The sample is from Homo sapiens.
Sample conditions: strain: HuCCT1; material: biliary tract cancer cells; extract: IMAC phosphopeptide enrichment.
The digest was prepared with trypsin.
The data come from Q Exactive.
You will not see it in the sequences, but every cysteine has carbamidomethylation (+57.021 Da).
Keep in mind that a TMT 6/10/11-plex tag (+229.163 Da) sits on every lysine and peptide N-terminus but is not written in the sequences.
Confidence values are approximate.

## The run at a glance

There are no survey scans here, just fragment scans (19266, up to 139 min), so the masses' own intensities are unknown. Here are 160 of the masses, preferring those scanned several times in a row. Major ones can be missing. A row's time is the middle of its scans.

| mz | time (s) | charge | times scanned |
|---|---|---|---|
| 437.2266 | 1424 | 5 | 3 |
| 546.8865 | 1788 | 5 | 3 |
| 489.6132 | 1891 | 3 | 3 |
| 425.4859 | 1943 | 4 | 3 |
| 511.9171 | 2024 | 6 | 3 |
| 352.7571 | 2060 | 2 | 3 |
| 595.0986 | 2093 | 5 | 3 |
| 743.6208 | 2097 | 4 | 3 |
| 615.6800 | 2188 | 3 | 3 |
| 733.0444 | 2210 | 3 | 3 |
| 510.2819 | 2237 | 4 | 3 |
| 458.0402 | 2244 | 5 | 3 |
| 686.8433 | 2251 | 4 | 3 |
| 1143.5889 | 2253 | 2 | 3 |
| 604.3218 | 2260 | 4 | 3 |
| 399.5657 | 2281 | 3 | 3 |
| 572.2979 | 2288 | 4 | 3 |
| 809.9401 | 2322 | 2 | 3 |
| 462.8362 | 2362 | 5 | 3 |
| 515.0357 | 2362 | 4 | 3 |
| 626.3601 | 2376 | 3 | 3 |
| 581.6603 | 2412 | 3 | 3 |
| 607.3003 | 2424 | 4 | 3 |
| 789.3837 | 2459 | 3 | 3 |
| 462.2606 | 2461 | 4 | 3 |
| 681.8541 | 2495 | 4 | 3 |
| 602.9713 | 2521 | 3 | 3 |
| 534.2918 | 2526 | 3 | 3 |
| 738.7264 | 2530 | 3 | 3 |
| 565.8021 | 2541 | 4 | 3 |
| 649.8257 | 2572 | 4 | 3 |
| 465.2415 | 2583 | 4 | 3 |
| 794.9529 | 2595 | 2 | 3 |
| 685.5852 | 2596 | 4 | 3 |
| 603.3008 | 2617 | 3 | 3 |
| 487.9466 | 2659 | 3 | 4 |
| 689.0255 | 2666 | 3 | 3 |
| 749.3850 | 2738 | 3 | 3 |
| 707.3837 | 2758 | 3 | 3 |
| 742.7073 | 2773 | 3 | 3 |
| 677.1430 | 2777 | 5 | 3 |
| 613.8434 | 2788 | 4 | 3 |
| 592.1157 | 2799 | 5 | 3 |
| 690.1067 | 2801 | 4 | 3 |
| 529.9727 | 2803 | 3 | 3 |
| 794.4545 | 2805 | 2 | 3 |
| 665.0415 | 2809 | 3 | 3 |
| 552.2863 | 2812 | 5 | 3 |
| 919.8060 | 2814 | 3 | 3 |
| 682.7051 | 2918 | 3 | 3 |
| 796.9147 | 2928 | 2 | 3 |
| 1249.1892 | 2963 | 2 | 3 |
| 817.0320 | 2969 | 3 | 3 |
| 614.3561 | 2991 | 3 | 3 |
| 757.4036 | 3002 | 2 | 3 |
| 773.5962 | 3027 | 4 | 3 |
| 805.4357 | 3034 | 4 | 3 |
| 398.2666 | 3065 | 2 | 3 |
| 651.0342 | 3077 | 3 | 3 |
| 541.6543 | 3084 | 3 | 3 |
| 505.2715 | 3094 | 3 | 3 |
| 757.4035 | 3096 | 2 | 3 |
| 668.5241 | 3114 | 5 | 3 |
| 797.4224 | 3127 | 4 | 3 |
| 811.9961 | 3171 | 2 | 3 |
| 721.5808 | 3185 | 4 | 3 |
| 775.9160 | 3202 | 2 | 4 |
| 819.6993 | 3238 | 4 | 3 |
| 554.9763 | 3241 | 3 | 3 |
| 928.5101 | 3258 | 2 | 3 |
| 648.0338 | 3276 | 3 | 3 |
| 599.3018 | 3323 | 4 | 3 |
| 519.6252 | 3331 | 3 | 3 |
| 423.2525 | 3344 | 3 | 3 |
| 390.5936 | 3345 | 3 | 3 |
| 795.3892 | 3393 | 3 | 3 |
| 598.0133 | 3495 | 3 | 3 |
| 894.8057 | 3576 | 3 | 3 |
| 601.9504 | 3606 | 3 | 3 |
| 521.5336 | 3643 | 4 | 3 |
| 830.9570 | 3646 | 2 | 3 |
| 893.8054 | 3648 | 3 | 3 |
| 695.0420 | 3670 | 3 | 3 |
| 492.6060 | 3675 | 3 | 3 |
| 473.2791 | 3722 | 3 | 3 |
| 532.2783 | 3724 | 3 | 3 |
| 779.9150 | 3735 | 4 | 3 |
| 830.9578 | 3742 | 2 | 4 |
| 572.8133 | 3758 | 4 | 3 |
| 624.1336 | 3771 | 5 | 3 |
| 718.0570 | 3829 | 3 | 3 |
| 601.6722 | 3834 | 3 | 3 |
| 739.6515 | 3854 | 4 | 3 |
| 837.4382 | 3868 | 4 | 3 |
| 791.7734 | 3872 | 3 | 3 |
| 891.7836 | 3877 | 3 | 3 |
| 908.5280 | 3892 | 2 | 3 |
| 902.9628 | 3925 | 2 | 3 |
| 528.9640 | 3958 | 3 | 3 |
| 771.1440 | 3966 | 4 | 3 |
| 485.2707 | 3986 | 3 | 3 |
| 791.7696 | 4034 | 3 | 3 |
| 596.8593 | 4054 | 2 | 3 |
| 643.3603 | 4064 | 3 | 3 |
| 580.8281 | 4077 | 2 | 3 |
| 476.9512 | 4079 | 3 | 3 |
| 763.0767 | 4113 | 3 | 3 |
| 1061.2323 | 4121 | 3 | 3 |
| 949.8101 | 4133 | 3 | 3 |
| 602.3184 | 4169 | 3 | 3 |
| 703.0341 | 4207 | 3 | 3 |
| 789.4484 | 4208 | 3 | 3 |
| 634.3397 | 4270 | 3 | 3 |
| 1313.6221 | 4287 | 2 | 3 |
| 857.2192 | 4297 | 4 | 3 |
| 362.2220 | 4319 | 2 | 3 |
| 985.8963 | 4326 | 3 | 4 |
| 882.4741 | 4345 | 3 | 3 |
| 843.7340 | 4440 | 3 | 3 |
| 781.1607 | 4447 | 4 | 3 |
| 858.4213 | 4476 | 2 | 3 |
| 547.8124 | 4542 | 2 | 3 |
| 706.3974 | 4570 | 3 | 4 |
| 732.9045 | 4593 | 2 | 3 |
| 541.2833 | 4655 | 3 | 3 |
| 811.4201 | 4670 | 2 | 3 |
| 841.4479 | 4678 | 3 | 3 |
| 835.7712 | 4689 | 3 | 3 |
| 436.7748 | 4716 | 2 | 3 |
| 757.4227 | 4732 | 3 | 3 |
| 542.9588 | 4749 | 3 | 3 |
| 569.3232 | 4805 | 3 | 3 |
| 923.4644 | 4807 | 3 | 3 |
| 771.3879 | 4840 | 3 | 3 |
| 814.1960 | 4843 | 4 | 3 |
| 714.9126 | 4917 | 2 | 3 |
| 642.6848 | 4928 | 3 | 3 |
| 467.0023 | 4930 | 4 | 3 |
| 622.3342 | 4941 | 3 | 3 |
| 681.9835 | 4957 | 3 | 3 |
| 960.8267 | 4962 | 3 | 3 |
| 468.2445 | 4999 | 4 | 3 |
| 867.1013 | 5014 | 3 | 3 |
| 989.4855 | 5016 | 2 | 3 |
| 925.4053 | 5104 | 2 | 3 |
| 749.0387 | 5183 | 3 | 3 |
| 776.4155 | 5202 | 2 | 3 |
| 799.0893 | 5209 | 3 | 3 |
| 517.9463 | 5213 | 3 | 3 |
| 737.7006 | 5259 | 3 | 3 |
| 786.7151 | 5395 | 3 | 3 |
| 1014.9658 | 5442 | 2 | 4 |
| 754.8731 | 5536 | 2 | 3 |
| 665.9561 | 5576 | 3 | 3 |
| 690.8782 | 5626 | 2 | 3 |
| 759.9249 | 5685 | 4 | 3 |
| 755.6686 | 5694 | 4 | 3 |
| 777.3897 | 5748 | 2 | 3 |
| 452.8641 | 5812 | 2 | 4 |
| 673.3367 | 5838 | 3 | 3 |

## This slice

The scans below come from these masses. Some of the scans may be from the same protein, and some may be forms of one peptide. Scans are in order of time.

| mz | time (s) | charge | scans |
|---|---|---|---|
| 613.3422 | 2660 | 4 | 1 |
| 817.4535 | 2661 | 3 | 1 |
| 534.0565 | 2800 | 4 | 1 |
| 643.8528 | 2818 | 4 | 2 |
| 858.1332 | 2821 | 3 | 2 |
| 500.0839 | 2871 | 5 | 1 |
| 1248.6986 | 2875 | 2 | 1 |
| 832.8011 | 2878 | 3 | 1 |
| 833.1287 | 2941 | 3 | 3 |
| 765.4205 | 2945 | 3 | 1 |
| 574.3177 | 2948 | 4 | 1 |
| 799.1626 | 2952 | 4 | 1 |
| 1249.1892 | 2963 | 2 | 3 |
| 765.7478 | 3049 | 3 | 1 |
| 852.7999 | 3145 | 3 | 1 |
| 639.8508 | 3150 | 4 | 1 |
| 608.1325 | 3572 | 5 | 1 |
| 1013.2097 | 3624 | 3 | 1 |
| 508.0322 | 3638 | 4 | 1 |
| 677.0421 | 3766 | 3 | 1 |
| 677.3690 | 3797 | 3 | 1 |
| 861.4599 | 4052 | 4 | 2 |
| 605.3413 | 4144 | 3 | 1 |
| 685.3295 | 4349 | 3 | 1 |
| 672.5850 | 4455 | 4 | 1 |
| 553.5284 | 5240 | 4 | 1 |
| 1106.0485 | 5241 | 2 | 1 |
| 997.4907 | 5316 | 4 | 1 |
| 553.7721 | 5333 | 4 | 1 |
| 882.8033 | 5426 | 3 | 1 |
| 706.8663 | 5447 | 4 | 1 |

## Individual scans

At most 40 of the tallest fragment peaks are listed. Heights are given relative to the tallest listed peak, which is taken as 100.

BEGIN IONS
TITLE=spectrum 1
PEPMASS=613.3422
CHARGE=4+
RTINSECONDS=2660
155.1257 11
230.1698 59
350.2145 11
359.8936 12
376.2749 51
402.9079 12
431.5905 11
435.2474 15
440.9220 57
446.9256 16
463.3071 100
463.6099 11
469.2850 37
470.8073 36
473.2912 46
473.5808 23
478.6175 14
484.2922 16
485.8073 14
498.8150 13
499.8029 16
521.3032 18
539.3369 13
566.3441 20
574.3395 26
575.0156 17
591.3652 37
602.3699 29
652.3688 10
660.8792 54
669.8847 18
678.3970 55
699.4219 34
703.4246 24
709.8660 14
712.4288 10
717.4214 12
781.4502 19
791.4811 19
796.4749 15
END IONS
Peak labels:
mz,ion
230.17,whole tag
376.27,y1
463.31,y2
470.81,b4-H3PO4++
473.58,b7+++
539.34,b5-H3PO4++
574.34,y3-NH3
591.37,y3
660.88,b7-H3PO4++
678.40,y4
709.87,b7++
717.42,b8-H3PO4++
781.45,b9-H3PO4++
791.48,y5
Call: RKNT(+79.97)HENIQLSQSK, probability 0.99
Protein: Membrane-bound glycerophospholipid O-acyltransferase 2 (MBOAT2, Q6ZWT7)

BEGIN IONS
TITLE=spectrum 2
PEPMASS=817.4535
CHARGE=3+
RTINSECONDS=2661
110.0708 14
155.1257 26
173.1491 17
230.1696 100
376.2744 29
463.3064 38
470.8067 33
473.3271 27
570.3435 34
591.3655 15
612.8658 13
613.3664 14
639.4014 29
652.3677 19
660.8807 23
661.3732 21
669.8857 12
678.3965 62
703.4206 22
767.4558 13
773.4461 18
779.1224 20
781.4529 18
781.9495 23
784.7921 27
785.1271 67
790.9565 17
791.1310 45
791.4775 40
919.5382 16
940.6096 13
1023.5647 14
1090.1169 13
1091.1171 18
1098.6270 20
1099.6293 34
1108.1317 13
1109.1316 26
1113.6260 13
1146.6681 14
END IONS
The same neutral mass as scan 1, at another charge and at about the same time. Recurring here: scan 1's y1, y2, y3, y4 and y5.
Peak labels:
mz,ion
110.07,H immonium
230.17,whole tag
376.27,y1
463.31,y2
470.81,b4-H3PO4++
591.37,y3
660.88,b7-H3PO4++
661.37,y4-NH3
678.40,y4
781.45,b9-H3PO4++
781.95,b9-H3PO4++ isotope
784.79,p-H3PO4+++
785.13,p-H3PO4+++ isotope
791.48,y5
919.54,y6
940.61,b4-H3PO4
1146.67,y8
Call: RKNT(+79.97)HENIQLSQSK, probability 0.99
Protein: Membrane-bound glycerophospholipid O-acyltransferase 2 (MBOAT2, Q6ZWT7)

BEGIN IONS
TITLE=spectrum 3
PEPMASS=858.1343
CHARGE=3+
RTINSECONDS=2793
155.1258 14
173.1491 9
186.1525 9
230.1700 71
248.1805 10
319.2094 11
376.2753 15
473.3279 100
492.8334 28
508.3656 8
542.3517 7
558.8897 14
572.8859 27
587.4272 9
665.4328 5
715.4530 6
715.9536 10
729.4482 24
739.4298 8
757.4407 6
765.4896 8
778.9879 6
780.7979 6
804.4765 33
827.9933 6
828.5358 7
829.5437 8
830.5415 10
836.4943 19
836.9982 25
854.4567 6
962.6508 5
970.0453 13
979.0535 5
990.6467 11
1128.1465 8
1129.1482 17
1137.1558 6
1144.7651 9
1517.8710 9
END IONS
Peak labels:
mz,ion
230.17,whole tag
376.28,y1
473.33,y2
508.37,b3++
542.35,y3-H3PO4
572.89,b4++
587.43,b1
729.45,b7++
778.99,b8++
836.49,b9++
837.00,b9++ isotope
1144.77,b4
Call: KKAEPSEVDM(+15.99)NS(+79.97)PK, probability 0.99
Protein: Nucleolar RNA helicase 2 (DDX21, Q9NR30)

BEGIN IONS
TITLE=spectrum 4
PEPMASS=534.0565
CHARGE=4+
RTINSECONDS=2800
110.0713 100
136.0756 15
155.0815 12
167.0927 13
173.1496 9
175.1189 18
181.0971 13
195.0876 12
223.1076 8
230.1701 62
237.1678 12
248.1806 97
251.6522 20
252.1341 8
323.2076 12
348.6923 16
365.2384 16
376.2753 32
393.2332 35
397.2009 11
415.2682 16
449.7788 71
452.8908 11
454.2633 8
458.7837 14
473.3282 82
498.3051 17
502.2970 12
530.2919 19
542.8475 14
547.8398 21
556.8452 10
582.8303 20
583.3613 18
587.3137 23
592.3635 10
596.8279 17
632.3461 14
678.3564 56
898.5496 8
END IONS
Peak labels:
mz,ion
230.17,whole tag
237.17,y2++
376.28,y1
415.27,b3++
449.78,b4-H3PO4++
473.33,y2
498.31,b5-H3PO4++
547.84,b6-H3PO4++
583.36,b7-H3PO4++
596.83,b6++
632.35,b7++
898.55,b4-H3PO4
Call: KQNS(+79.97)PVAPTAQPK, probability 0.99
Protein: Coiled-coil and C2 domain-containing protein 1A (CC2D1A, Q6P1N0)

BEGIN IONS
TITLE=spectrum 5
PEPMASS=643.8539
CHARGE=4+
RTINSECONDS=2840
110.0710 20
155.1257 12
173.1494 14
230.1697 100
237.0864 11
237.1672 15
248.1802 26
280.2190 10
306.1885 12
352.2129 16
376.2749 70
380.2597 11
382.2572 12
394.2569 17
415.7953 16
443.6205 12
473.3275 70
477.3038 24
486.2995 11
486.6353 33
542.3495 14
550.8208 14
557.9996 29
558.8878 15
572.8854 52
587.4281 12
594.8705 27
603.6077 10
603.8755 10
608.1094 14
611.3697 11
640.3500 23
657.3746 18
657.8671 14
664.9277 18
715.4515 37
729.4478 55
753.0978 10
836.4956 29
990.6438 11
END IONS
The same neutral mass as scan 3, in a different charge state. Shared peaks include that scan's b1, b4++, b7++, b9++, y1 and y2.
Peak labels:
mz,ion
230.17,whole tag
237.17,y2++
376.27,y1
382.26,b4+++
443.62,b6+++
473.33,y2
486.64,b7+++
542.35,y3-H3PO4
558.00,b9+++
572.89,b4++
587.43,b1
664.93,b6++
729.45,b7++
836.50,b9++
Call: KKAEPSEVDM(+15.99)NS(+79.97)PK, probability 0.99
Protein: Nucleolar RNA helicase 2 (DDX21, Q9NR30)

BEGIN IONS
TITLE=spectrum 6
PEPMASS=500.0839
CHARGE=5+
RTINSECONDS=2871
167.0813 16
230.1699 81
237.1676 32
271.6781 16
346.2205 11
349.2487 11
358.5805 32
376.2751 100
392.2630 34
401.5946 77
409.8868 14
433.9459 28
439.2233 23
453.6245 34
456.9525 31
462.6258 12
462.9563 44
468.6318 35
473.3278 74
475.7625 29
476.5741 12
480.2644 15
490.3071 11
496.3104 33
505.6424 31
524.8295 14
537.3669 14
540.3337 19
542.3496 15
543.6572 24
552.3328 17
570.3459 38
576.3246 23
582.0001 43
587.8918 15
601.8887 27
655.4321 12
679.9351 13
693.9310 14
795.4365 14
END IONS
Peak labels:
mz,ion
230.17,whole tag
237.17,y2++
271.68,y3-H3PO4++
358.58,b3+++
376.28,y1
401.59,b4+++
433.95,b5+++
462.96,b6+++
473.33,y2
505.64,b7+++
537.37,b3++
542.35,y3-H3PO4
543.66,b8+++
582.00,b9+++
601.89,b4++
655.43,y4-H3PO4
693.93,b6++
Call: KKEEPSQNDIS(+79.97)PK, probability 0.99
Protein: Nucleolar RNA helicase 2 (DDX21, Q9NR30)

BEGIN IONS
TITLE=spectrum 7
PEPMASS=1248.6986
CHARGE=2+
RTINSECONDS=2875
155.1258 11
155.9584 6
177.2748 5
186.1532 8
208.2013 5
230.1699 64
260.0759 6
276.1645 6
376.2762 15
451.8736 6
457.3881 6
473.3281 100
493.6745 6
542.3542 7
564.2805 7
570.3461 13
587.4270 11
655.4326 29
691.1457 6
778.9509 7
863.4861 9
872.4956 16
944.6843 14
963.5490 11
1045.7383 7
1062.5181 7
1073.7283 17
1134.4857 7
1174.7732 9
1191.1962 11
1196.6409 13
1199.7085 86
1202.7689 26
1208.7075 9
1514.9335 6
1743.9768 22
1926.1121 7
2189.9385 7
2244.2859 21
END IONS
Peak labels:
mz,ion
230.17,whole tag
376.28,y1
473.33,y2
542.35,y3-H3PO4
587.43,b1
655.43,y4-H3PO4
863.49,b9-H2O++
872.50,b9++
944.68,b2
963.55,b11-H3PO4++
1045.74,a3
1073.73,b3
1174.77,a4
1196.64,y9-H3PO4
1199.71,p-H3PO4++
1202.77,b4
1743.98,b9
Call: KKEEPSQNDIS(+79.97)PK, probability 0.99
Protein: Nucleolar RNA helicase 2 (DDX21, Q9NR30)

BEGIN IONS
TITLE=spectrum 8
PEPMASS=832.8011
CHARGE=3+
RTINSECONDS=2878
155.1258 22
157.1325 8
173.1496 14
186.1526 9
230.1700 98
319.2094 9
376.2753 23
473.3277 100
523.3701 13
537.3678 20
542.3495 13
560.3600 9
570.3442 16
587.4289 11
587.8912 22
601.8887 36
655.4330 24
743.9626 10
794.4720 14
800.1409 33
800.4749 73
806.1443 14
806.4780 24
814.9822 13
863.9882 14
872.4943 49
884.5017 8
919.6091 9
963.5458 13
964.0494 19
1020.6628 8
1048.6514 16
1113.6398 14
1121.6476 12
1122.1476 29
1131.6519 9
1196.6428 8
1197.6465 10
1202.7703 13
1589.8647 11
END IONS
The same neutral mass as scan 7, in a different charge state and at about the same time. Shared peaks include that scan's b1, b4, b9++, y1 and y2.
Peak labels:
mz,ion
230.17,whole tag
376.28,y1
473.33,y2
537.37,b3++
542.35,y3-H3PO4
587.43,b1
601.89,b4++
655.43,y4-H3PO4
800.14,p-H3PO4+++
800.47,p-H3PO4+++ isotope
814.98,b8++
863.99,b9-NH3++
872.49,b9++
884.50,y6-H3PO4
963.55,b11-H3PO4++
964.05,b11-H3PO4++ isotope
1196.64,y9-H3PO4
1197.65,y9-H3PO4 isotope
1202.77,b4
Call: KKEEPSQNDIS(+79.97)PK, probability 0.99
Protein: Nucleolar RNA helicase 2 (DDX21, Q9NR30)

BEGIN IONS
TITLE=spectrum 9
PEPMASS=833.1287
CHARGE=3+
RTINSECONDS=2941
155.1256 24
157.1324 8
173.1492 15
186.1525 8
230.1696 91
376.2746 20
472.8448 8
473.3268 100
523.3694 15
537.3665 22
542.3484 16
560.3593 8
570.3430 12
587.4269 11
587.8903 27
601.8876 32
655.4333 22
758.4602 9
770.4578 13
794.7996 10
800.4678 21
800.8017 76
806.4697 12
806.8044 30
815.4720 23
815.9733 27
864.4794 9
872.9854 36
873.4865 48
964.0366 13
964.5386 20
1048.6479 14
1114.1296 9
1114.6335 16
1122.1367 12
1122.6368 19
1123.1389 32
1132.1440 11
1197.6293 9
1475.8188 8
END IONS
Peak labels:
mz,ion
230.17,whole tag
376.27,y1
472.84,b2++
473.33,y2
537.37,b3++
542.35,y3-H2O
560.36,y3
587.43,b1
601.89,b4++
655.43,y4-H2O
770.46,y5-H2O
800.47,p-H3PO4+++
806.47,b8-H3PO4++
964.04,b11-H3PO4++
964.54,b11-H3PO4++ isotope
1197.63,y9-H3PO4
Call: KKEEPS(+79.97)QN(+0.98)DISPK, probability 0.45; or KKEEPSQNDIS(+79.97)PK at M+1, probability 0.35; or KKEEPS(+79.97)Q(+0.98)NDISPK, probability 0.10
Protein: Nucleolar RNA helicase 2 (DDX21, Q9NR30)

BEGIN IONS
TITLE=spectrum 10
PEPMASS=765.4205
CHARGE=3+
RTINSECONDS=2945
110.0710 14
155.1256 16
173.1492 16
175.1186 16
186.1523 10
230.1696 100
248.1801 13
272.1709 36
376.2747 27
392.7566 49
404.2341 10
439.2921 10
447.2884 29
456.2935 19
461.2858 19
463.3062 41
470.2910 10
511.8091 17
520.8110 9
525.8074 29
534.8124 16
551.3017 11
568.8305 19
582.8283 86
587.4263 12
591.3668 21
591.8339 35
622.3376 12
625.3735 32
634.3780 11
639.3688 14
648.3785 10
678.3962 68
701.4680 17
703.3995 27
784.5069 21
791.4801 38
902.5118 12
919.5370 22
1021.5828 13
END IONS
Compared with scan 2, the neutral mass is about 156.10 Da lighter. The peaks in common include that scan's y1, y2, y3, y4, y5 and y6.
Peak labels:
mz,ion
110.07,H immonium
230.17,whole tag
376.27,y1
392.76,b3-H3PO4++
461.29,b4-H3PO4++
463.31,y2
525.81,b5-H3PO4++
582.83,b6-H3PO4++
587.43,b1
591.37,y3
639.37,b7-H3PO4++
678.40,y4
701.47,b2
703.40,b8-H3PO4++
784.51,b3-H3PO4
791.48,y5
902.51,y6-NH3
919.54,y6
Call: KNT(+79.97)HENIQLSQSK, probability 0.99
Protein: Membrane-bound glycerophospholipid O-acyltransferase 2 (MBOAT2, Q6ZWT7)

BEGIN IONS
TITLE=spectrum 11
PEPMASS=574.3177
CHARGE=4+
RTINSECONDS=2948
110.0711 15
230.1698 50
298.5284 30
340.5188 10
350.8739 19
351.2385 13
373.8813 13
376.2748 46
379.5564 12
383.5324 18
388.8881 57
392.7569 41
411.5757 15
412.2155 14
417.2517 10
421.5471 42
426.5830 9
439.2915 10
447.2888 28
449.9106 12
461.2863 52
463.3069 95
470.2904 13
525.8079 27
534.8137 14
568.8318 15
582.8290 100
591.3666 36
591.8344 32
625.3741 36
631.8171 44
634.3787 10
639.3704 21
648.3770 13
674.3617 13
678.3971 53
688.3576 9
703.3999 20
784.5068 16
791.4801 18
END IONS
Same neutral mass as scan 10, in a different charge state and at about the same time. Recurring here: scan 10's y1, y2, y3, y4 and y5.
Peak labels:
mz,ion
110.07,H immonium
230.17,whole tag
340.52,b4+++
351.24,b2++
376.27,y1
383.53,b5+++
392.76,b3-H3PO4++
421.55,b6+++
461.29,b4-H3PO4++
463.31,y2
525.81,b5-H3PO4++
582.83,b6-H3PO4++
591.37,y3
631.82,b6++
639.37,b7-H3PO4++
678.40,y4
688.36,b7++
703.40,b8-H3PO4++
784.51,b3-H3PO4
791.48,y5
Call: KNT(+79.97)HENIQLSQSK, probability 0.99
Protein: Membrane-bound glycerophospholipid O-acyltransferase 2 (MBOAT2, Q6ZWT7)

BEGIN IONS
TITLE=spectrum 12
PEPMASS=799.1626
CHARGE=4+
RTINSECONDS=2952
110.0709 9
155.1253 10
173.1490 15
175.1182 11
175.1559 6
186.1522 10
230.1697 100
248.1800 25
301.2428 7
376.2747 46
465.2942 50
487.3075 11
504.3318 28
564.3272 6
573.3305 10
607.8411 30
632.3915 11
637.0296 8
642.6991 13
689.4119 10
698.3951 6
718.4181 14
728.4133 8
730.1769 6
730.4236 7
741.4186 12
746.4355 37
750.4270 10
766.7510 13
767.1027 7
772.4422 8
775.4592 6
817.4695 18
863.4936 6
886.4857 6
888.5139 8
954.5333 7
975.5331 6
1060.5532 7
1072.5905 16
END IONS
Peak labels:
mz,ion
230.17,whole tag
301.24,a1
376.27,y1
465.29,b4++
487.31,y2-NH3
504.33,y2
564.33,b6-H2O++
573.33,b6++
607.84,b7-H3PO4++
632.39,y3
689.41,y4
746.44,y5
817.47,y6
888.51,y7
975.53,y8
1072.59,y9
Call: VKQDSES(+79.97)PKSTS(+79.97)PSAAGGQQK, probability 0.50; or VKQDSES(+79.97)PKS(+79.97)TSPSAAGGQQK, probability 0.15; or VKQDSES(+79.97)PKST(+79.97)SPSAAGGQQK, probability 0.10; or VKQDS(+79.97)ESPKSTS(+79.97)PSAAGGQQK, probability 0.10
Too few site-determining ions to place the modification firmly.
Protein: Zinc finger protein 800 (ZNF800, Q2TB10)

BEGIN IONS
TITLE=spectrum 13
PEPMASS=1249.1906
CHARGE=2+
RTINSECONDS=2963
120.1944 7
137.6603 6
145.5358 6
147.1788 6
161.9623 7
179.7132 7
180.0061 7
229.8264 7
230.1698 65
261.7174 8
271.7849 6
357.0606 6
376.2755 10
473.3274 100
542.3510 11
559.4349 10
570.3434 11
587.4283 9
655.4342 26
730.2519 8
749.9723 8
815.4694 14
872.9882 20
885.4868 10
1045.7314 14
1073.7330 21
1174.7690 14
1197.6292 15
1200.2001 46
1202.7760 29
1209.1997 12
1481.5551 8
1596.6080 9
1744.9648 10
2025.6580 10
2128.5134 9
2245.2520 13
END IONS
Peak labels:
mz,ion
230.17,whole tag
376.28,y1
473.33,y2
542.35,y3-H3PO4
559.43,a1
587.43,b1
655.43,y4-H3PO4
1045.73,a3
1073.73,b3
1174.77,a4
1202.78,b4
Call: KKEEPSQNDIS(+79.97)PK at M+1, probability 0.70; or KKEEPS(+79.97)Q(+0.98)NDISPK, probability 0.05
Protein: Nucleolar RNA helicase 2 (DDX21, Q9NR30), if the peptide is right

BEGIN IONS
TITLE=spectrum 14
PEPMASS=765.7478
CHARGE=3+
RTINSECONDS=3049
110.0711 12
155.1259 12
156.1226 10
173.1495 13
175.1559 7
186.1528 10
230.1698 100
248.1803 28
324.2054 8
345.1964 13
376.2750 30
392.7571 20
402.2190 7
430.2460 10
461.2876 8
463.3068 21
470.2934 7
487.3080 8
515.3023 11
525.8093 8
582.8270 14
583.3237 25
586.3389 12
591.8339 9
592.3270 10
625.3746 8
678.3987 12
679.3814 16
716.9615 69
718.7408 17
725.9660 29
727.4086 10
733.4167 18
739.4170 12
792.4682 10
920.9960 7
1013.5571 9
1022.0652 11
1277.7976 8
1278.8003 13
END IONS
Peak labels:
mz,ion
110.07,H immonium
230.17,whole tag
376.28,y1
392.76,b3-H3PO4++
461.29,b4-H3PO4++
463.31,y2
525.81,b5-H3PO4++
582.83,b6-H3PO4++
583.32,b6-H3PO4++ isotope
678.40,y4
Call: KNT(+79.97)HENIQLSQSK at M+1, probability 0.60
Protein: Membrane-bound glycerophospholipid O-acyltransferase 2 (MBOAT2, Q6ZWT7), if the peptide is right

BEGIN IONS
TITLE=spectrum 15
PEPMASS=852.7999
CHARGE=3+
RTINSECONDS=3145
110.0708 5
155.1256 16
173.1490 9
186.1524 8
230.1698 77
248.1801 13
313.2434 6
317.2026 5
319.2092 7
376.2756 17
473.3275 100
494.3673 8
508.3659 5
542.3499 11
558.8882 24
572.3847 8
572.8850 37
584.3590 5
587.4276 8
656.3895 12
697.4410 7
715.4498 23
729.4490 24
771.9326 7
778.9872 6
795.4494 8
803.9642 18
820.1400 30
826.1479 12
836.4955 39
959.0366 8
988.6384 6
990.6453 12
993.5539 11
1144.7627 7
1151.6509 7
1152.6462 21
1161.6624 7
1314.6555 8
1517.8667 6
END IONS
Compared with scan 3, the neutral mass is about 16.00 Da lighter. The peaks in common include scan 3's b3++, b4, b4++, b7++, b8++, b9++, y1 and y2.
Peak labels:
mz,ion
230.17,whole tag
376.28,y1
473.33,y2
508.37,b3++
542.35,y3-H3PO4
572.89,b4++
587.43,b1
656.39,y4-H3PO4
729.45,b7++
778.99,b8++
820.14,p-H3PO4+++
836.50,b9++
959.04,b11++
993.55,b12-H3PO4++
1144.76,b4
1314.66,y10-H3PO4
Call: KKAEPSEVDMNS(+79.97)PK, probability 0.99
Protein: Nucleolar RNA helicase 2 (DDX21, Q9NR30)

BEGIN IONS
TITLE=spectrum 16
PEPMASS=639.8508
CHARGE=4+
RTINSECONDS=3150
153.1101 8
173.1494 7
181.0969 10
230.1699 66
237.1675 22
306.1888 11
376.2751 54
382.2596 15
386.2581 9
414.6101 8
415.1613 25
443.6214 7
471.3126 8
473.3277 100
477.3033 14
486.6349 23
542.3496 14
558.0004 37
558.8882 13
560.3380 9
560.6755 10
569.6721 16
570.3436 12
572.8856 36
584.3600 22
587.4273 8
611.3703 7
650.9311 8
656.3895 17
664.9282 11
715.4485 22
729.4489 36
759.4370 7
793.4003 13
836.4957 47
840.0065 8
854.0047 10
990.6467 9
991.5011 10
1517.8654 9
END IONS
The same neutral mass as scan 15, at another charge and at about the same time. The peaks in common include that scan's b1, b4++, b7++, b9++, y1 and y2.
Peak labels:
mz,ion
230.17,whole tag
237.17,y2++
376.28,y1
382.26,b4+++
414.61,b5+++
443.62,b6+++
473.33,y2
486.63,b7+++
542.35,y3-H3PO4
558.00,b9+++
572.89,b4++
587.43,b1
656.39,y4-H3PO4
664.93,b6++
729.45,b7++
836.50,b9++
Call: KKAEPSEVDMNS(+79.97)PK, probability 0.99
Protein: Nucleolar RNA helicase 2 (DDX21, Q9NR30)

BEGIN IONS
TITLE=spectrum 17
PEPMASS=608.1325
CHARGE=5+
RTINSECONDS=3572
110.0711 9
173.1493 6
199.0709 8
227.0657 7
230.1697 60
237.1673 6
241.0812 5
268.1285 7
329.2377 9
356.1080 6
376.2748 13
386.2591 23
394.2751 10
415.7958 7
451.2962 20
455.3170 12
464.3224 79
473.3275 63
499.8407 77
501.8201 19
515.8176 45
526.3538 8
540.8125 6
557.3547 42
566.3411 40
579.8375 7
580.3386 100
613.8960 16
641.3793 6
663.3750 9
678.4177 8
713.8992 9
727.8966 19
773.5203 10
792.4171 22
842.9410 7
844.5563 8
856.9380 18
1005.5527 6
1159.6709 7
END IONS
Peak labels:
mz,ion
230.17,whole tag
237.17,y2++
329.24,b1
376.27,y1
394.28,b3++
415.80,y3++
451.30,b4++
455.32,y2-H2O
464.32,y4++
473.33,y2
499.84,y5++
515.82,b5++
526.35,int APK
557.35,y6++
580.34,b6++
613.90,y7++
641.38,int DAPK
663.38,b8-H3PO4++
678.42,y8++
727.90,b9-H3PO4++
792.42,b10-H3PO4++
856.94,b11-H3PO4++
1159.67,b6
Call: VTKNEEPS(+79.97)EEEIDAPKPK, probability 0.99
Protein: Nucleolar RNA helicase 2 (DDX21, Q9NR30)

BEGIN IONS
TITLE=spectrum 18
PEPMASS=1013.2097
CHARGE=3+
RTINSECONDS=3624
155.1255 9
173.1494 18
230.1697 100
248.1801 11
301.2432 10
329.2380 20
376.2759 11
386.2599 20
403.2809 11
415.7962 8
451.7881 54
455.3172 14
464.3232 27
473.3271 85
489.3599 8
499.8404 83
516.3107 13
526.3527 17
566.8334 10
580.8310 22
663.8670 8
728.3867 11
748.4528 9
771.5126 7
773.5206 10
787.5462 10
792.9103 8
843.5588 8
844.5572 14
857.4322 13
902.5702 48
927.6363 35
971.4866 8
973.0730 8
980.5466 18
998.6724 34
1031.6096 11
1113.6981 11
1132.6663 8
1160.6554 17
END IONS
Against scan 17, the neutral mass is about 0.98 Da heavier. The peaks in common include scan 17's b1, y1, y2, y3++, y4++ and y5++. Shifted by that mass, divided by the ion's charge: scan 17's b4++ to 451.79, b5++ to 516.31, b6 to 1160.66, b6++ to 580.83.
Peak labels:
mz,ion
230.17,whole tag
301.24,a1
329.24,b1
376.28,y1
415.80,y3++
451.79,b4++
455.32,y2-H2O
464.32,y4++
473.33,y2
499.84,y5++
516.31,b5++
526.35,int APK
580.83,b6++
663.87,b8-H3PO4++
728.39,b9-H3PO4++
787.55,b3
792.91,b10-H3PO4++
857.43,b11-H3PO4++
902.57,b4
927.64,y4
971.49,b13-H3PO4++
980.55,p-H3PO4+++
998.67,y5
1031.61,b5
1113.70,y6
1132.67,a6
1160.66,b6
Call: VTKN(+0.98)EEPS(+79.97)EEEIDAPKPK, probability 0.90
Protein: Nucleolar RNA helicase 2 (DDX21, Q9NR30)

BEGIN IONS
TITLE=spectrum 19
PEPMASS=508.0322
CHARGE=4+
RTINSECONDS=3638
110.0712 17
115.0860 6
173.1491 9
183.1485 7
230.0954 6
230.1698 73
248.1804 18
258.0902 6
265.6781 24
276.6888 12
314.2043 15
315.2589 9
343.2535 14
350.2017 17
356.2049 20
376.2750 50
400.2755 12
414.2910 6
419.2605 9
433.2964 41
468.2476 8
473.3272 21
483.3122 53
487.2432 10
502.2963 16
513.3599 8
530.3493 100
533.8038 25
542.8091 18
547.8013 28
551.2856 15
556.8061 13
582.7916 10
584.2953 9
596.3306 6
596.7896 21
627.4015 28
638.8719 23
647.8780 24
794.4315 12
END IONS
Peak labels:
mz,ion
230.10,int PC-CO
230.17,whole tag
258.09,int PC
265.68,y3++
314.20,y4++
315.26,a1
343.25,b1
376.28,y1
400.28,b2
419.26,b6-H3PO4++
433.30,y2
468.25,b6++
483.31,b3-H3PO4
530.35,y3
547.80,b8-H3PO4++
596.33,b9-H3PO4++
596.79,b8++
627.40,y4
Call: IGT(+79.97)PTRPCPLPPGK, probability 0.98
Protein: Epidermal growth factor receptor substrate 15 (EPS15, P42566)

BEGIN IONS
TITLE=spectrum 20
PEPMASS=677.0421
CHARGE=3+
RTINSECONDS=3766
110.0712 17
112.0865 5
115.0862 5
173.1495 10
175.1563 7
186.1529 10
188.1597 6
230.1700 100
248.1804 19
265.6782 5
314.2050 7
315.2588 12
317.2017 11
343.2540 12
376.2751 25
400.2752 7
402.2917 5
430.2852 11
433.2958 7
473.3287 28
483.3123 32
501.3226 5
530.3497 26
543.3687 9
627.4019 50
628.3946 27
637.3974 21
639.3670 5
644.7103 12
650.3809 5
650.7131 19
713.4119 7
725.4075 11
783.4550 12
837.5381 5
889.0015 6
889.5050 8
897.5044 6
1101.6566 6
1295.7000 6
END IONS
The same neutral mass as scan 19, in a different charge state, but 2 min later. A modification may sit on another residue here, which would move the fragments between the two sites. Shared peaks include scan 19's b1, b2, y1, y2, y3, y3++, y4 and y4++.
Peak labels:
mz,ion
112.09,R-NH3 immonium
230.17,whole tag
265.68,y3++
314.21,y4++
315.26,a1
343.25,b1
376.28,y1
400.28,b2
433.30,y2
473.33,a3
483.31,b3-H2O
501.32,b3
530.35,y3
627.40,y4
837.54,y6
Call: IGTPT(+79.97)RPCPLPPGK, probability 0.65; or IGT(+79.97)PTRPCPLPPGK, probability 0.30
Too few site-determining ions to place the modification firmly.
Protein: Epidermal growth factor receptor substrate 15 (EPS15, P42566)

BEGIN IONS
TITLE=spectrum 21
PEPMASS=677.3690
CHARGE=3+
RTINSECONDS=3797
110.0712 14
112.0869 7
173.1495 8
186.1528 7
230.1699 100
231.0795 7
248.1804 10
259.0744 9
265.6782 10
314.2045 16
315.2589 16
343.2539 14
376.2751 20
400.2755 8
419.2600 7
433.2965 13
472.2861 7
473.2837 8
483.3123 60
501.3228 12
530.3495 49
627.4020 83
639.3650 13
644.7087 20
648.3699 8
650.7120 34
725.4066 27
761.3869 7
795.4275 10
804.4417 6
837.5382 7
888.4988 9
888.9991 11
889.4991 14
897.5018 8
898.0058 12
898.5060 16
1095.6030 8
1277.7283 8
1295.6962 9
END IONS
Peak labels:
mz,ion
112.09,R-NH3 immonium
230.17,whole tag
265.68,y3++
314.20,y4++
315.26,a1
343.25,b1
376.28,y1
400.28,b2
419.26,b6-H3PO4++
433.30,y2
483.31,b3-H3PO4
530.35,y3
627.40,y4
837.54,y6
Call: IGT(+79.97)PTRPCPLPPGK at M+1, probability 0.60; or IGTPT(+79.97)RPCPLPPGK at M+1, probability 0.35
Too few site-determining ions to place the modification firmly.
Protein: Epidermal growth factor receptor substrate 15 (EPS15, P42566)

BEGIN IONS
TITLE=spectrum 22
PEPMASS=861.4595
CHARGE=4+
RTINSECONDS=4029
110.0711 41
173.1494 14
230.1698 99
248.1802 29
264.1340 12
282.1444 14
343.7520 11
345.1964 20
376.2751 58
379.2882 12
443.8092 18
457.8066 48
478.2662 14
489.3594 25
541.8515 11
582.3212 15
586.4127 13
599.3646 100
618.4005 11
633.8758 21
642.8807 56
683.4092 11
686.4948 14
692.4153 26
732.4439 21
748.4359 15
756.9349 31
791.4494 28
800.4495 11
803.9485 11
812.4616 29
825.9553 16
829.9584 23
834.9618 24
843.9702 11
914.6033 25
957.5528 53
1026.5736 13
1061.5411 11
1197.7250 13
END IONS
Peak labels:
mz,ion
110.07,H immonium
230.17,whole tag
264.13,int SPP-H2O
282.14,int SPP
343.75,b2++
376.28,y1
457.81,b4++
489.36,y2
541.85,b6++
582.32,y8-H3PO4++
599.36,b7++
618.40,y3
633.88,b8-H2O++
642.88,b8++
683.41,b9-H2O++
686.49,b2
692.42,b9++
732.44,y4
756.93,b10++
791.45,b11-H2O++
800.45,b11++
829.96,y13-H3PO4++
834.96,b12-H2O++
843.97,b12++
914.60,b4
957.55,y6
1026.57,y7-H3PO4
1197.73,b7
Call: VKVEPADSVESSPPSITHS(+79.97)PQNELK, probability 0.99
Protein: Zinc finger protein 800 (ZNF800, Q2TB10)

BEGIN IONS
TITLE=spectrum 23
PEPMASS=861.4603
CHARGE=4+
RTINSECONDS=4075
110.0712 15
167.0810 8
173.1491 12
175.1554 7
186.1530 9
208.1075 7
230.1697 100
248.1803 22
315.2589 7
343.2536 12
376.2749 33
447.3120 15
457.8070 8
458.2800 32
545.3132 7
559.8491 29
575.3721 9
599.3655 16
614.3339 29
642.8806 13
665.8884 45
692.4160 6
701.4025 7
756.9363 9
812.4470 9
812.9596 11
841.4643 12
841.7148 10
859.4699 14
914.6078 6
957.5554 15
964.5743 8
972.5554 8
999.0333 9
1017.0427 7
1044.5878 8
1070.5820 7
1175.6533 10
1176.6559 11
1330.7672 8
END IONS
Same precursor as scan 22. A modification may sit on another residue here, which would move the fragments between the two sites. The peaks in common include scan 22's b4, b4++, b7++, b8++, b9++, b10++, y1 and y6.
Peak labels:
mz,ion
110.07,H immonium
230.17,whole tag
376.27,y1
457.81,b4++
599.37,b7++
642.88,b8++
692.42,b9++
756.94,b10++
914.61,b4
957.56,y6
1044.59,y7
Call: VKVEPADSVESS(+79.97)PPSITHSPQNELK, probability 0.50; or VKVEPADSVESSPPS(+79.97)ITHSPQNELK, probability 0.15; or VKVEPADSVESSPPSIT(+79.97)HSPQNELK, probability 0.10; or VKVEPADSVES(+79.97)SPPSITHSPQNELK, probability 0.10
Too few site-determining ions to place the modification firmly.
Protein: Zinc finger protein 800 (ZNF800, Q2TB10)

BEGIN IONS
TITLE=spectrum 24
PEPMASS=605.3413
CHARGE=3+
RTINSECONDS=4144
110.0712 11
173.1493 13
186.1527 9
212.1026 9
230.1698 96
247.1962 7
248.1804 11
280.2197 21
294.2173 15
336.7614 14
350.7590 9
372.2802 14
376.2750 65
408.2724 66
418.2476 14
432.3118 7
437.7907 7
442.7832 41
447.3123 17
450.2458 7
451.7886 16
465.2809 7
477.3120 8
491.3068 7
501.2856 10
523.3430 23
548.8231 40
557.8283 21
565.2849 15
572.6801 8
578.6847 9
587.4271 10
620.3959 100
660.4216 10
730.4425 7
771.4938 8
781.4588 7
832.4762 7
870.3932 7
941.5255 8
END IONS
Peak labels:
mz,ion
230.17,whole tag
294.22,b1++
350.76,b2++
376.28,y1
408.27,b3++
442.78,b4-H3PO4++
491.31,b5-H3PO4++
523.34,y2
548.82,b6-H3PO4++
572.68,p-H3PO4+++
587.43,b1
620.40,y3
832.48,y5
Call: KLDS(+79.97)PDPFK, probability 0.99
Protein: Epidermal growth factor receptor substrate 15 (EPS15, P42566)

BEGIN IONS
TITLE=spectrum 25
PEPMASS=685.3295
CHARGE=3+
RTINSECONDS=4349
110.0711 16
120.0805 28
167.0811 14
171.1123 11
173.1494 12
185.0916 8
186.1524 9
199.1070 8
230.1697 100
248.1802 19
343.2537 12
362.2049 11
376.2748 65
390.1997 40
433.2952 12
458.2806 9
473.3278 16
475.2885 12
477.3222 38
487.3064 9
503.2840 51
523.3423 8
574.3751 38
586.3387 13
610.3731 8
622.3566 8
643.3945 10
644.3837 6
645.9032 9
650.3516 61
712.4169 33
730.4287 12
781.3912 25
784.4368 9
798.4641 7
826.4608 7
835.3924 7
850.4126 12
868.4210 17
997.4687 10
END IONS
Peak labels:
mz,ion
120.08,F immonium
171.11,int PT-CO
199.11,int PT
230.17,whole tag
362.20,a1
376.27,y1
390.20,b1
475.29,a2
477.32,y2
503.28,b2
574.38,y3
622.36,a3
643.39,y4-H3PO4
650.35,b3
730.43,y5-H3PO4
781.39,b4
850.41,b5-H2O
868.42,b5
997.47,b6
Call: CIFMSETQSS(+79.97)PTK, probability 0.85; or CIFMSETQS(+79.97)SPTK, probability 0.10
Too few site-determining ions to place the modification firmly.
Protein: E3 SUMO-protein ligase PIAS2 (PIAS2, O75928)

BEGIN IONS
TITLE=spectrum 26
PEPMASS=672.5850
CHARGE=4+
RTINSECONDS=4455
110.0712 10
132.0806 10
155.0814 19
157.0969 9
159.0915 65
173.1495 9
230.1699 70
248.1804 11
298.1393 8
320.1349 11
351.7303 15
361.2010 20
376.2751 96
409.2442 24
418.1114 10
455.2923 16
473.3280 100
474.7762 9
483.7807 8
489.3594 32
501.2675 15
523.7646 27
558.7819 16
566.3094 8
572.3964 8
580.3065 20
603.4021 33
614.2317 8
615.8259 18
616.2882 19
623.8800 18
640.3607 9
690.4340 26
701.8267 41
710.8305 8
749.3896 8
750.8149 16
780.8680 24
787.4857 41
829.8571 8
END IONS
Peak labels:
mz,ion
159.09,W immonium
230.17,whole tag
351.73,b2++
376.28,y1
409.24,b3++
489.36,y2
501.27,b5-H3PO4++
558.78,b6-H3PO4++
603.40,y3
690.43,y4
701.83,b10-H3PO4++
750.81,b10++
787.49,y5
Call: KDDS(+79.97)DDDGGGWITPSNIK, probability 0.99
Protein: RNA-binding protein NOB1 (NOB1, Q9ULX3)

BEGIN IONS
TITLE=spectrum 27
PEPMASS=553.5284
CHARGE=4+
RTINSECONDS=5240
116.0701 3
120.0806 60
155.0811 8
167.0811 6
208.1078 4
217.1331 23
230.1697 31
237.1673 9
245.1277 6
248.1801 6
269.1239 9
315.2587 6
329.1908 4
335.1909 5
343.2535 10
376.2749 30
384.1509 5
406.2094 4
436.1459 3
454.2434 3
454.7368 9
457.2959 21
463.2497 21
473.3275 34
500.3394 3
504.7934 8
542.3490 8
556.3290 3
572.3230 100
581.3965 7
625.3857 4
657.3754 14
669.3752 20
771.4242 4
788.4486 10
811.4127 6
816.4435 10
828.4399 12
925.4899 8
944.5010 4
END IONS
Peak labels:
mz,ion
120.08,F immonium
155.08,int PG
217.13,int PF-CO
230.17,whole tag
237.17,y2++
245.13,int PF
269.12,int PGN
315.26,a1
329.19,y4-H3PO4++
343.25,b1
376.27,y1
384.15,int PGND
457.30,b2
463.25,y7-H3PO4++
473.33,y2
542.35,y3-H3PO4
572.32,b3
657.38,y4-H3PO4
669.38,b4
771.42,y5-H3PO4
788.45,a5
816.44,b5
828.44,y6-H3PO4
925.49,y7-H3PO4
944.50,b6
Call: LNDPFQPFPGNDS(+79.97)PK, probability 0.99
Protein: Epidermal growth factor receptor substrate 15 (EPS15, P42566)

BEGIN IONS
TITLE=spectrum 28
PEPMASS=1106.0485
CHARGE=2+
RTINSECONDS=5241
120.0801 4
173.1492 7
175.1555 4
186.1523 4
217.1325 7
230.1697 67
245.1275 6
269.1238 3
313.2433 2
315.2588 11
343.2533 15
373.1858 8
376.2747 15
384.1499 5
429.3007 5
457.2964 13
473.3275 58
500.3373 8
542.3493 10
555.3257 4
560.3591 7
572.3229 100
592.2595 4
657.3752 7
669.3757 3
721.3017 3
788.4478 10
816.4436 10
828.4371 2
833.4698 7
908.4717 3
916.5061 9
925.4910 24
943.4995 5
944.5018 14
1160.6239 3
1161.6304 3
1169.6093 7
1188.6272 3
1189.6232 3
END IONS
Same neutral mass as scan 27, in a different charge state and at about the same time. Recurring here: that scan's b1, b2, b3, b4, b5, b6, y1 and y2.
Peak labels:
mz,ion
120.08,F immonium
217.13,int PF-CO
230.17,whole tag
245.13,int PF
269.12,int PGN
315.26,a1
343.25,b1
373.19,int PFQ
376.27,y1
384.15,int PGND
429.30,a2
457.30,b2
473.33,y2
542.35,y3-H3PO4
572.32,b3
657.38,y4-H3PO4
669.38,b4
788.45,a5
816.44,b5
828.44,y6-H3PO4
916.51,a6
925.49,y7-H3PO4
944.50,b6
1160.62,a8
1161.63,a8 isotope
1169.61,y9-H3PO4
1188.63,b8
1189.62,b8 isotope
Call: LNDPFQPFPGNDS(+79.97)PK, probability 0.99
Protein: Epidermal growth factor receptor substrate 15 (EPS15, P42566)

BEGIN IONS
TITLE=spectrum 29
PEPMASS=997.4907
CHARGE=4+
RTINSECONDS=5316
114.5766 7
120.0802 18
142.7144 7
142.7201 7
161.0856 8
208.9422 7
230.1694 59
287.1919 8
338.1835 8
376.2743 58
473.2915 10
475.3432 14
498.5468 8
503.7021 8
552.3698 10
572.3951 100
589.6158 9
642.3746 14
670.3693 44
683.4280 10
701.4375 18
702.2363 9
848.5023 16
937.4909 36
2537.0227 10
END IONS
Peak labels: no ion series assigned
Call: no peptide assigned

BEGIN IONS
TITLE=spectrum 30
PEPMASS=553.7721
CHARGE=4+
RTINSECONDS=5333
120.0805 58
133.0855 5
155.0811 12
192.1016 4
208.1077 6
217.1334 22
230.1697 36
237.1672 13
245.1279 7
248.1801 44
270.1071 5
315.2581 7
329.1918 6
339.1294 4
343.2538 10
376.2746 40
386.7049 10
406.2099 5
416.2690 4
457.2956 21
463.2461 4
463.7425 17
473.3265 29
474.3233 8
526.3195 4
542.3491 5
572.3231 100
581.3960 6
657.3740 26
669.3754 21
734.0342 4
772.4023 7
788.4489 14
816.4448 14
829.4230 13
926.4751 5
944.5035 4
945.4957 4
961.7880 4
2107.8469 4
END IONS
Against scan 27, this peptide measures about 0.97 Da heavier. The peaks in common include scan 27's b2, b3, b4, b5, b6, y1, y2 and y2++.
Peak labels:
mz,ion
120.08,F immonium
155.08,int PG
217.13,int PF-CO
230.17,whole tag
237.17,y2++
245.13,int PF
270.11,int PGN(+0.98)
315.26,a1
329.19,y4-H3PO4++
343.25,b1
376.27,y1
386.70,y5-H3PO4++
457.30,b2
463.74,y7-H3PO4++
473.33,y2
542.35,y3-H3PO4
572.32,b3
657.37,y4-H3PO4
669.38,b4
772.40,y5-H3PO4
788.45,a5
816.44,b5
829.42,y6-H3PO4
944.50,b6
Call: LNDPFQPFPGN(+0.98)DS(+79.97)PK, probability 0.90
Protein: Epidermal growth factor receptor substrate 15 (EPS15, P42566)

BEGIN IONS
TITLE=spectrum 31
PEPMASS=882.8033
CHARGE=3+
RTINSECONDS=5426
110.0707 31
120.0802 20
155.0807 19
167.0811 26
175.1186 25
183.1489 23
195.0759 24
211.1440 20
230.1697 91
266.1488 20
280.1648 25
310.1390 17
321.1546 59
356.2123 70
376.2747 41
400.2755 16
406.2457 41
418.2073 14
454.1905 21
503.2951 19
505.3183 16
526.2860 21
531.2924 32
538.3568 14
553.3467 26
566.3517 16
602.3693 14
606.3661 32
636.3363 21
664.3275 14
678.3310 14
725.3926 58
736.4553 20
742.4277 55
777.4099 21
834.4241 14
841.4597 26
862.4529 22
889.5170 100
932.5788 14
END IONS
Peak labels:
mz,ion
230.17,whole tag
356.21,b2-H3PO4
376.27,y1
454.19,b2
505.32,y2
566.35,b4-H3PO4
606.37,y3
636.34,a4
664.33,b4
736.46,b6-H3PO4
777.41,b5
834.42,b6
889.52,y6
932.58,b8-H3PO4
Call: GS(+79.97)PLLGPVVPGPS(+79.97)PIPSVTEK, probability 0.90
Protein: Centromere protein F (CENPF, P49454)

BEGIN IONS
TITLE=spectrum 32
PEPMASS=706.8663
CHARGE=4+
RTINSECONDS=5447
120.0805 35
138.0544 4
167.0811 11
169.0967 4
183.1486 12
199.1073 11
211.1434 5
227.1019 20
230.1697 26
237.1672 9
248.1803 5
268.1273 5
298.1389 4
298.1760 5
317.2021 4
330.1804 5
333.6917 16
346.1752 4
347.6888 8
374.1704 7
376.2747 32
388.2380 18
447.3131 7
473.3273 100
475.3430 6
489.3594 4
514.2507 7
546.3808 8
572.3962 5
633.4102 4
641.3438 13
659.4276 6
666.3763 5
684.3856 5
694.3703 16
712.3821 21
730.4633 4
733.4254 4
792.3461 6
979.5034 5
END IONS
Peak labels:
mz,ion
120.08,F immonium
169.10,int AP
183.15,int PL-CO
199.11,int TP
211.14,int PL
227.10,int PE
230.17,whole tag
237.17,y2++
298.14,int APE
298.18,int PLS
317.20,b1
374.17,int PEF
376.27,y1
388.24,b2
473.33,y2
514.25,int PLSTD
572.40,y3
641.34,b5-H3PO4
659.43,y4
666.38,y10++
712.38,b6-H3PO4
792.35,b6-H2O
Call: SAPS(+79.97)SAPSTPLSTDAPEFLSVPK, probability 0.55; or SAPSS(+79.97)APSTPLSTDAPEFLSVPK, probability 0.15; or SAPSSAPST(+79.97)PLSTDAPEFLSVPK, probability 0.10
Too few site-determining ions to place the modification firmly.
Protein: Cytoplasmic phosphatidylinositol transfer protein 1 (PITPNC1, Q9UKF7)

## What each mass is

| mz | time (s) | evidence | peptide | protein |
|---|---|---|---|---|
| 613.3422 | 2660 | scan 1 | RKNT(+79.97)HENIQLSQSK | MBOAT2 |
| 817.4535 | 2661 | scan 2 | RKNT(+79.97)HENIQLSQSK | MBOAT2 |
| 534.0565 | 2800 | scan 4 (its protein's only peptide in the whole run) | KQNS(+79.97)PVAPTAQPK | CC2D1A (rests on one peptide) |
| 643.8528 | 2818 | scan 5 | KKAEPSEVDM(+15.99)NS(+79.97)PK | DDX21 |
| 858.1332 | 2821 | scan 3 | KKAEPSEVDM(+15.99)NS(+79.97)PK | DDX21 |
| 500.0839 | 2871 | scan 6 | KKEEPSQNDIS(+79.97)PK | DDX21 |
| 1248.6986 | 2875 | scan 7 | KKEEPSQNDIS(+79.97)PK | DDX21 |
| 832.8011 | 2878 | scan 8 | KKEEPSQNDIS(+79.97)PK | DDX21 |
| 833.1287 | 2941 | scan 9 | KKEEPS(+79.97)QN(+0.98)DISPK (modification uncertain) | DDX21 |
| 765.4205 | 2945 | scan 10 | KNT(+79.97)HENIQLSQSK | MBOAT2 |
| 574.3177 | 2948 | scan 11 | KNT(+79.97)HENIQLSQSK | MBOAT2 |
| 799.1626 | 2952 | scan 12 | VKQDSES(+79.97)PKSTS(+79.97)PSAAGGQQK (site uncertain) | ZNF800 |
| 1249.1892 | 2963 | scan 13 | KKEEPSQNDIS(+79.97)PK at M+1 (uncertain) | DDX21, if the peptide is right |
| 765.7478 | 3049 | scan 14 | KNT(+79.97)HENIQLSQSK at M+1 (uncertain) | MBOAT2, if the peptide is right |
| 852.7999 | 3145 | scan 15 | KKAEPSEVDMNS(+79.97)PK | DDX21 |
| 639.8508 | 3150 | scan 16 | KKAEPSEVDMNS(+79.97)PK | DDX21 |
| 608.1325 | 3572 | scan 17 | VTKNEEPS(+79.97)EEEIDAPKPK | DDX21 |
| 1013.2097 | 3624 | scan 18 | VTKN(+0.98)EEPS(+79.97)EEEIDAPKPK | DDX21 |
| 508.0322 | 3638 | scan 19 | IGT(+79.97)PTRPCPLPPGK | EPS15 |
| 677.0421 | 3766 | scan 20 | IGTPT(+79.97)RPCPLPPGK (site uncertain) | EPS15 |
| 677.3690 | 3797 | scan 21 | IGT(+79.97)PTRPCPLPPGK at M+1 (site uncertain) | EPS15 |
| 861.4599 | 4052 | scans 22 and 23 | VKVEPADSVESSPPSITHS(+79.97)PQNELK | ZNF800 |
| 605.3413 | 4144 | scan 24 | KLDS(+79.97)PDPFK | EPS15 |
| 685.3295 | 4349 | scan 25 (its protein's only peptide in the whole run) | CIFMSETQSS(+79.97)PTK (site uncertain) | PIAS2 (rests on one peptide) |
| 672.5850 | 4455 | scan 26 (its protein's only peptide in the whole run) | KDDS(+79.97)DDDGGGWITPSNIK | NOB1 (rests on one peptide) |
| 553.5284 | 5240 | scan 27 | LNDPFQPFPGNDS(+79.97)PK | EPS15 |
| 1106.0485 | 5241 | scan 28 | LNDPFQPFPGNDS(+79.97)PK | EPS15 |
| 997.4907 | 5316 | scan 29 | no label | - |
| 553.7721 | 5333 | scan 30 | LNDPFQPFPGN(+0.98)DS(+79.97)PK | EPS15 |
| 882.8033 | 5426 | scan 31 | GS(+79.97)PLLGPVVPGPS(+79.97)PIPSVTEK | CENPF |
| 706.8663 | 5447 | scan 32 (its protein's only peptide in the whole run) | SAPS(+79.97)SAPSTPLSTDAPEFLSVPK (site uncertain) | PITPNC1 (rests on one peptide) |

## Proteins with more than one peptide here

- Scans 1, 2, 10 and 11: 2 peptides of Membrane-bound glycerophospholipid O-acyltransferase 2 (MBOAT2, Q6ZWT7). These scans cover residues 471-484 of its 520 residues. Scan 14 may belong here too.
- Scans 3, 5, 6, 7, 8, 9, 15, 16, 17 and 18: 3 peptides of Nucleolar RNA helicase 2 (DDX21, Q9NR30). These scans cover residues 60-73, 79-91 and 114-131 of its 783 residues. Scan 13 may belong here too.
- Scans 12, 22 and 23: 2 peptides of Zinc finger protein 800 (ZNF800, Q2TB10). These scans cover residues 408-432 and 451-471 of its 664 residues.
- Scans 19, 20, 21, 24, 27, 28 and 30: 3 peptides of Epidermal growth factor receptor substrate 15 (EPS15, P42566). These scans cover residues 775-788 and 793-816 of its 896 residues.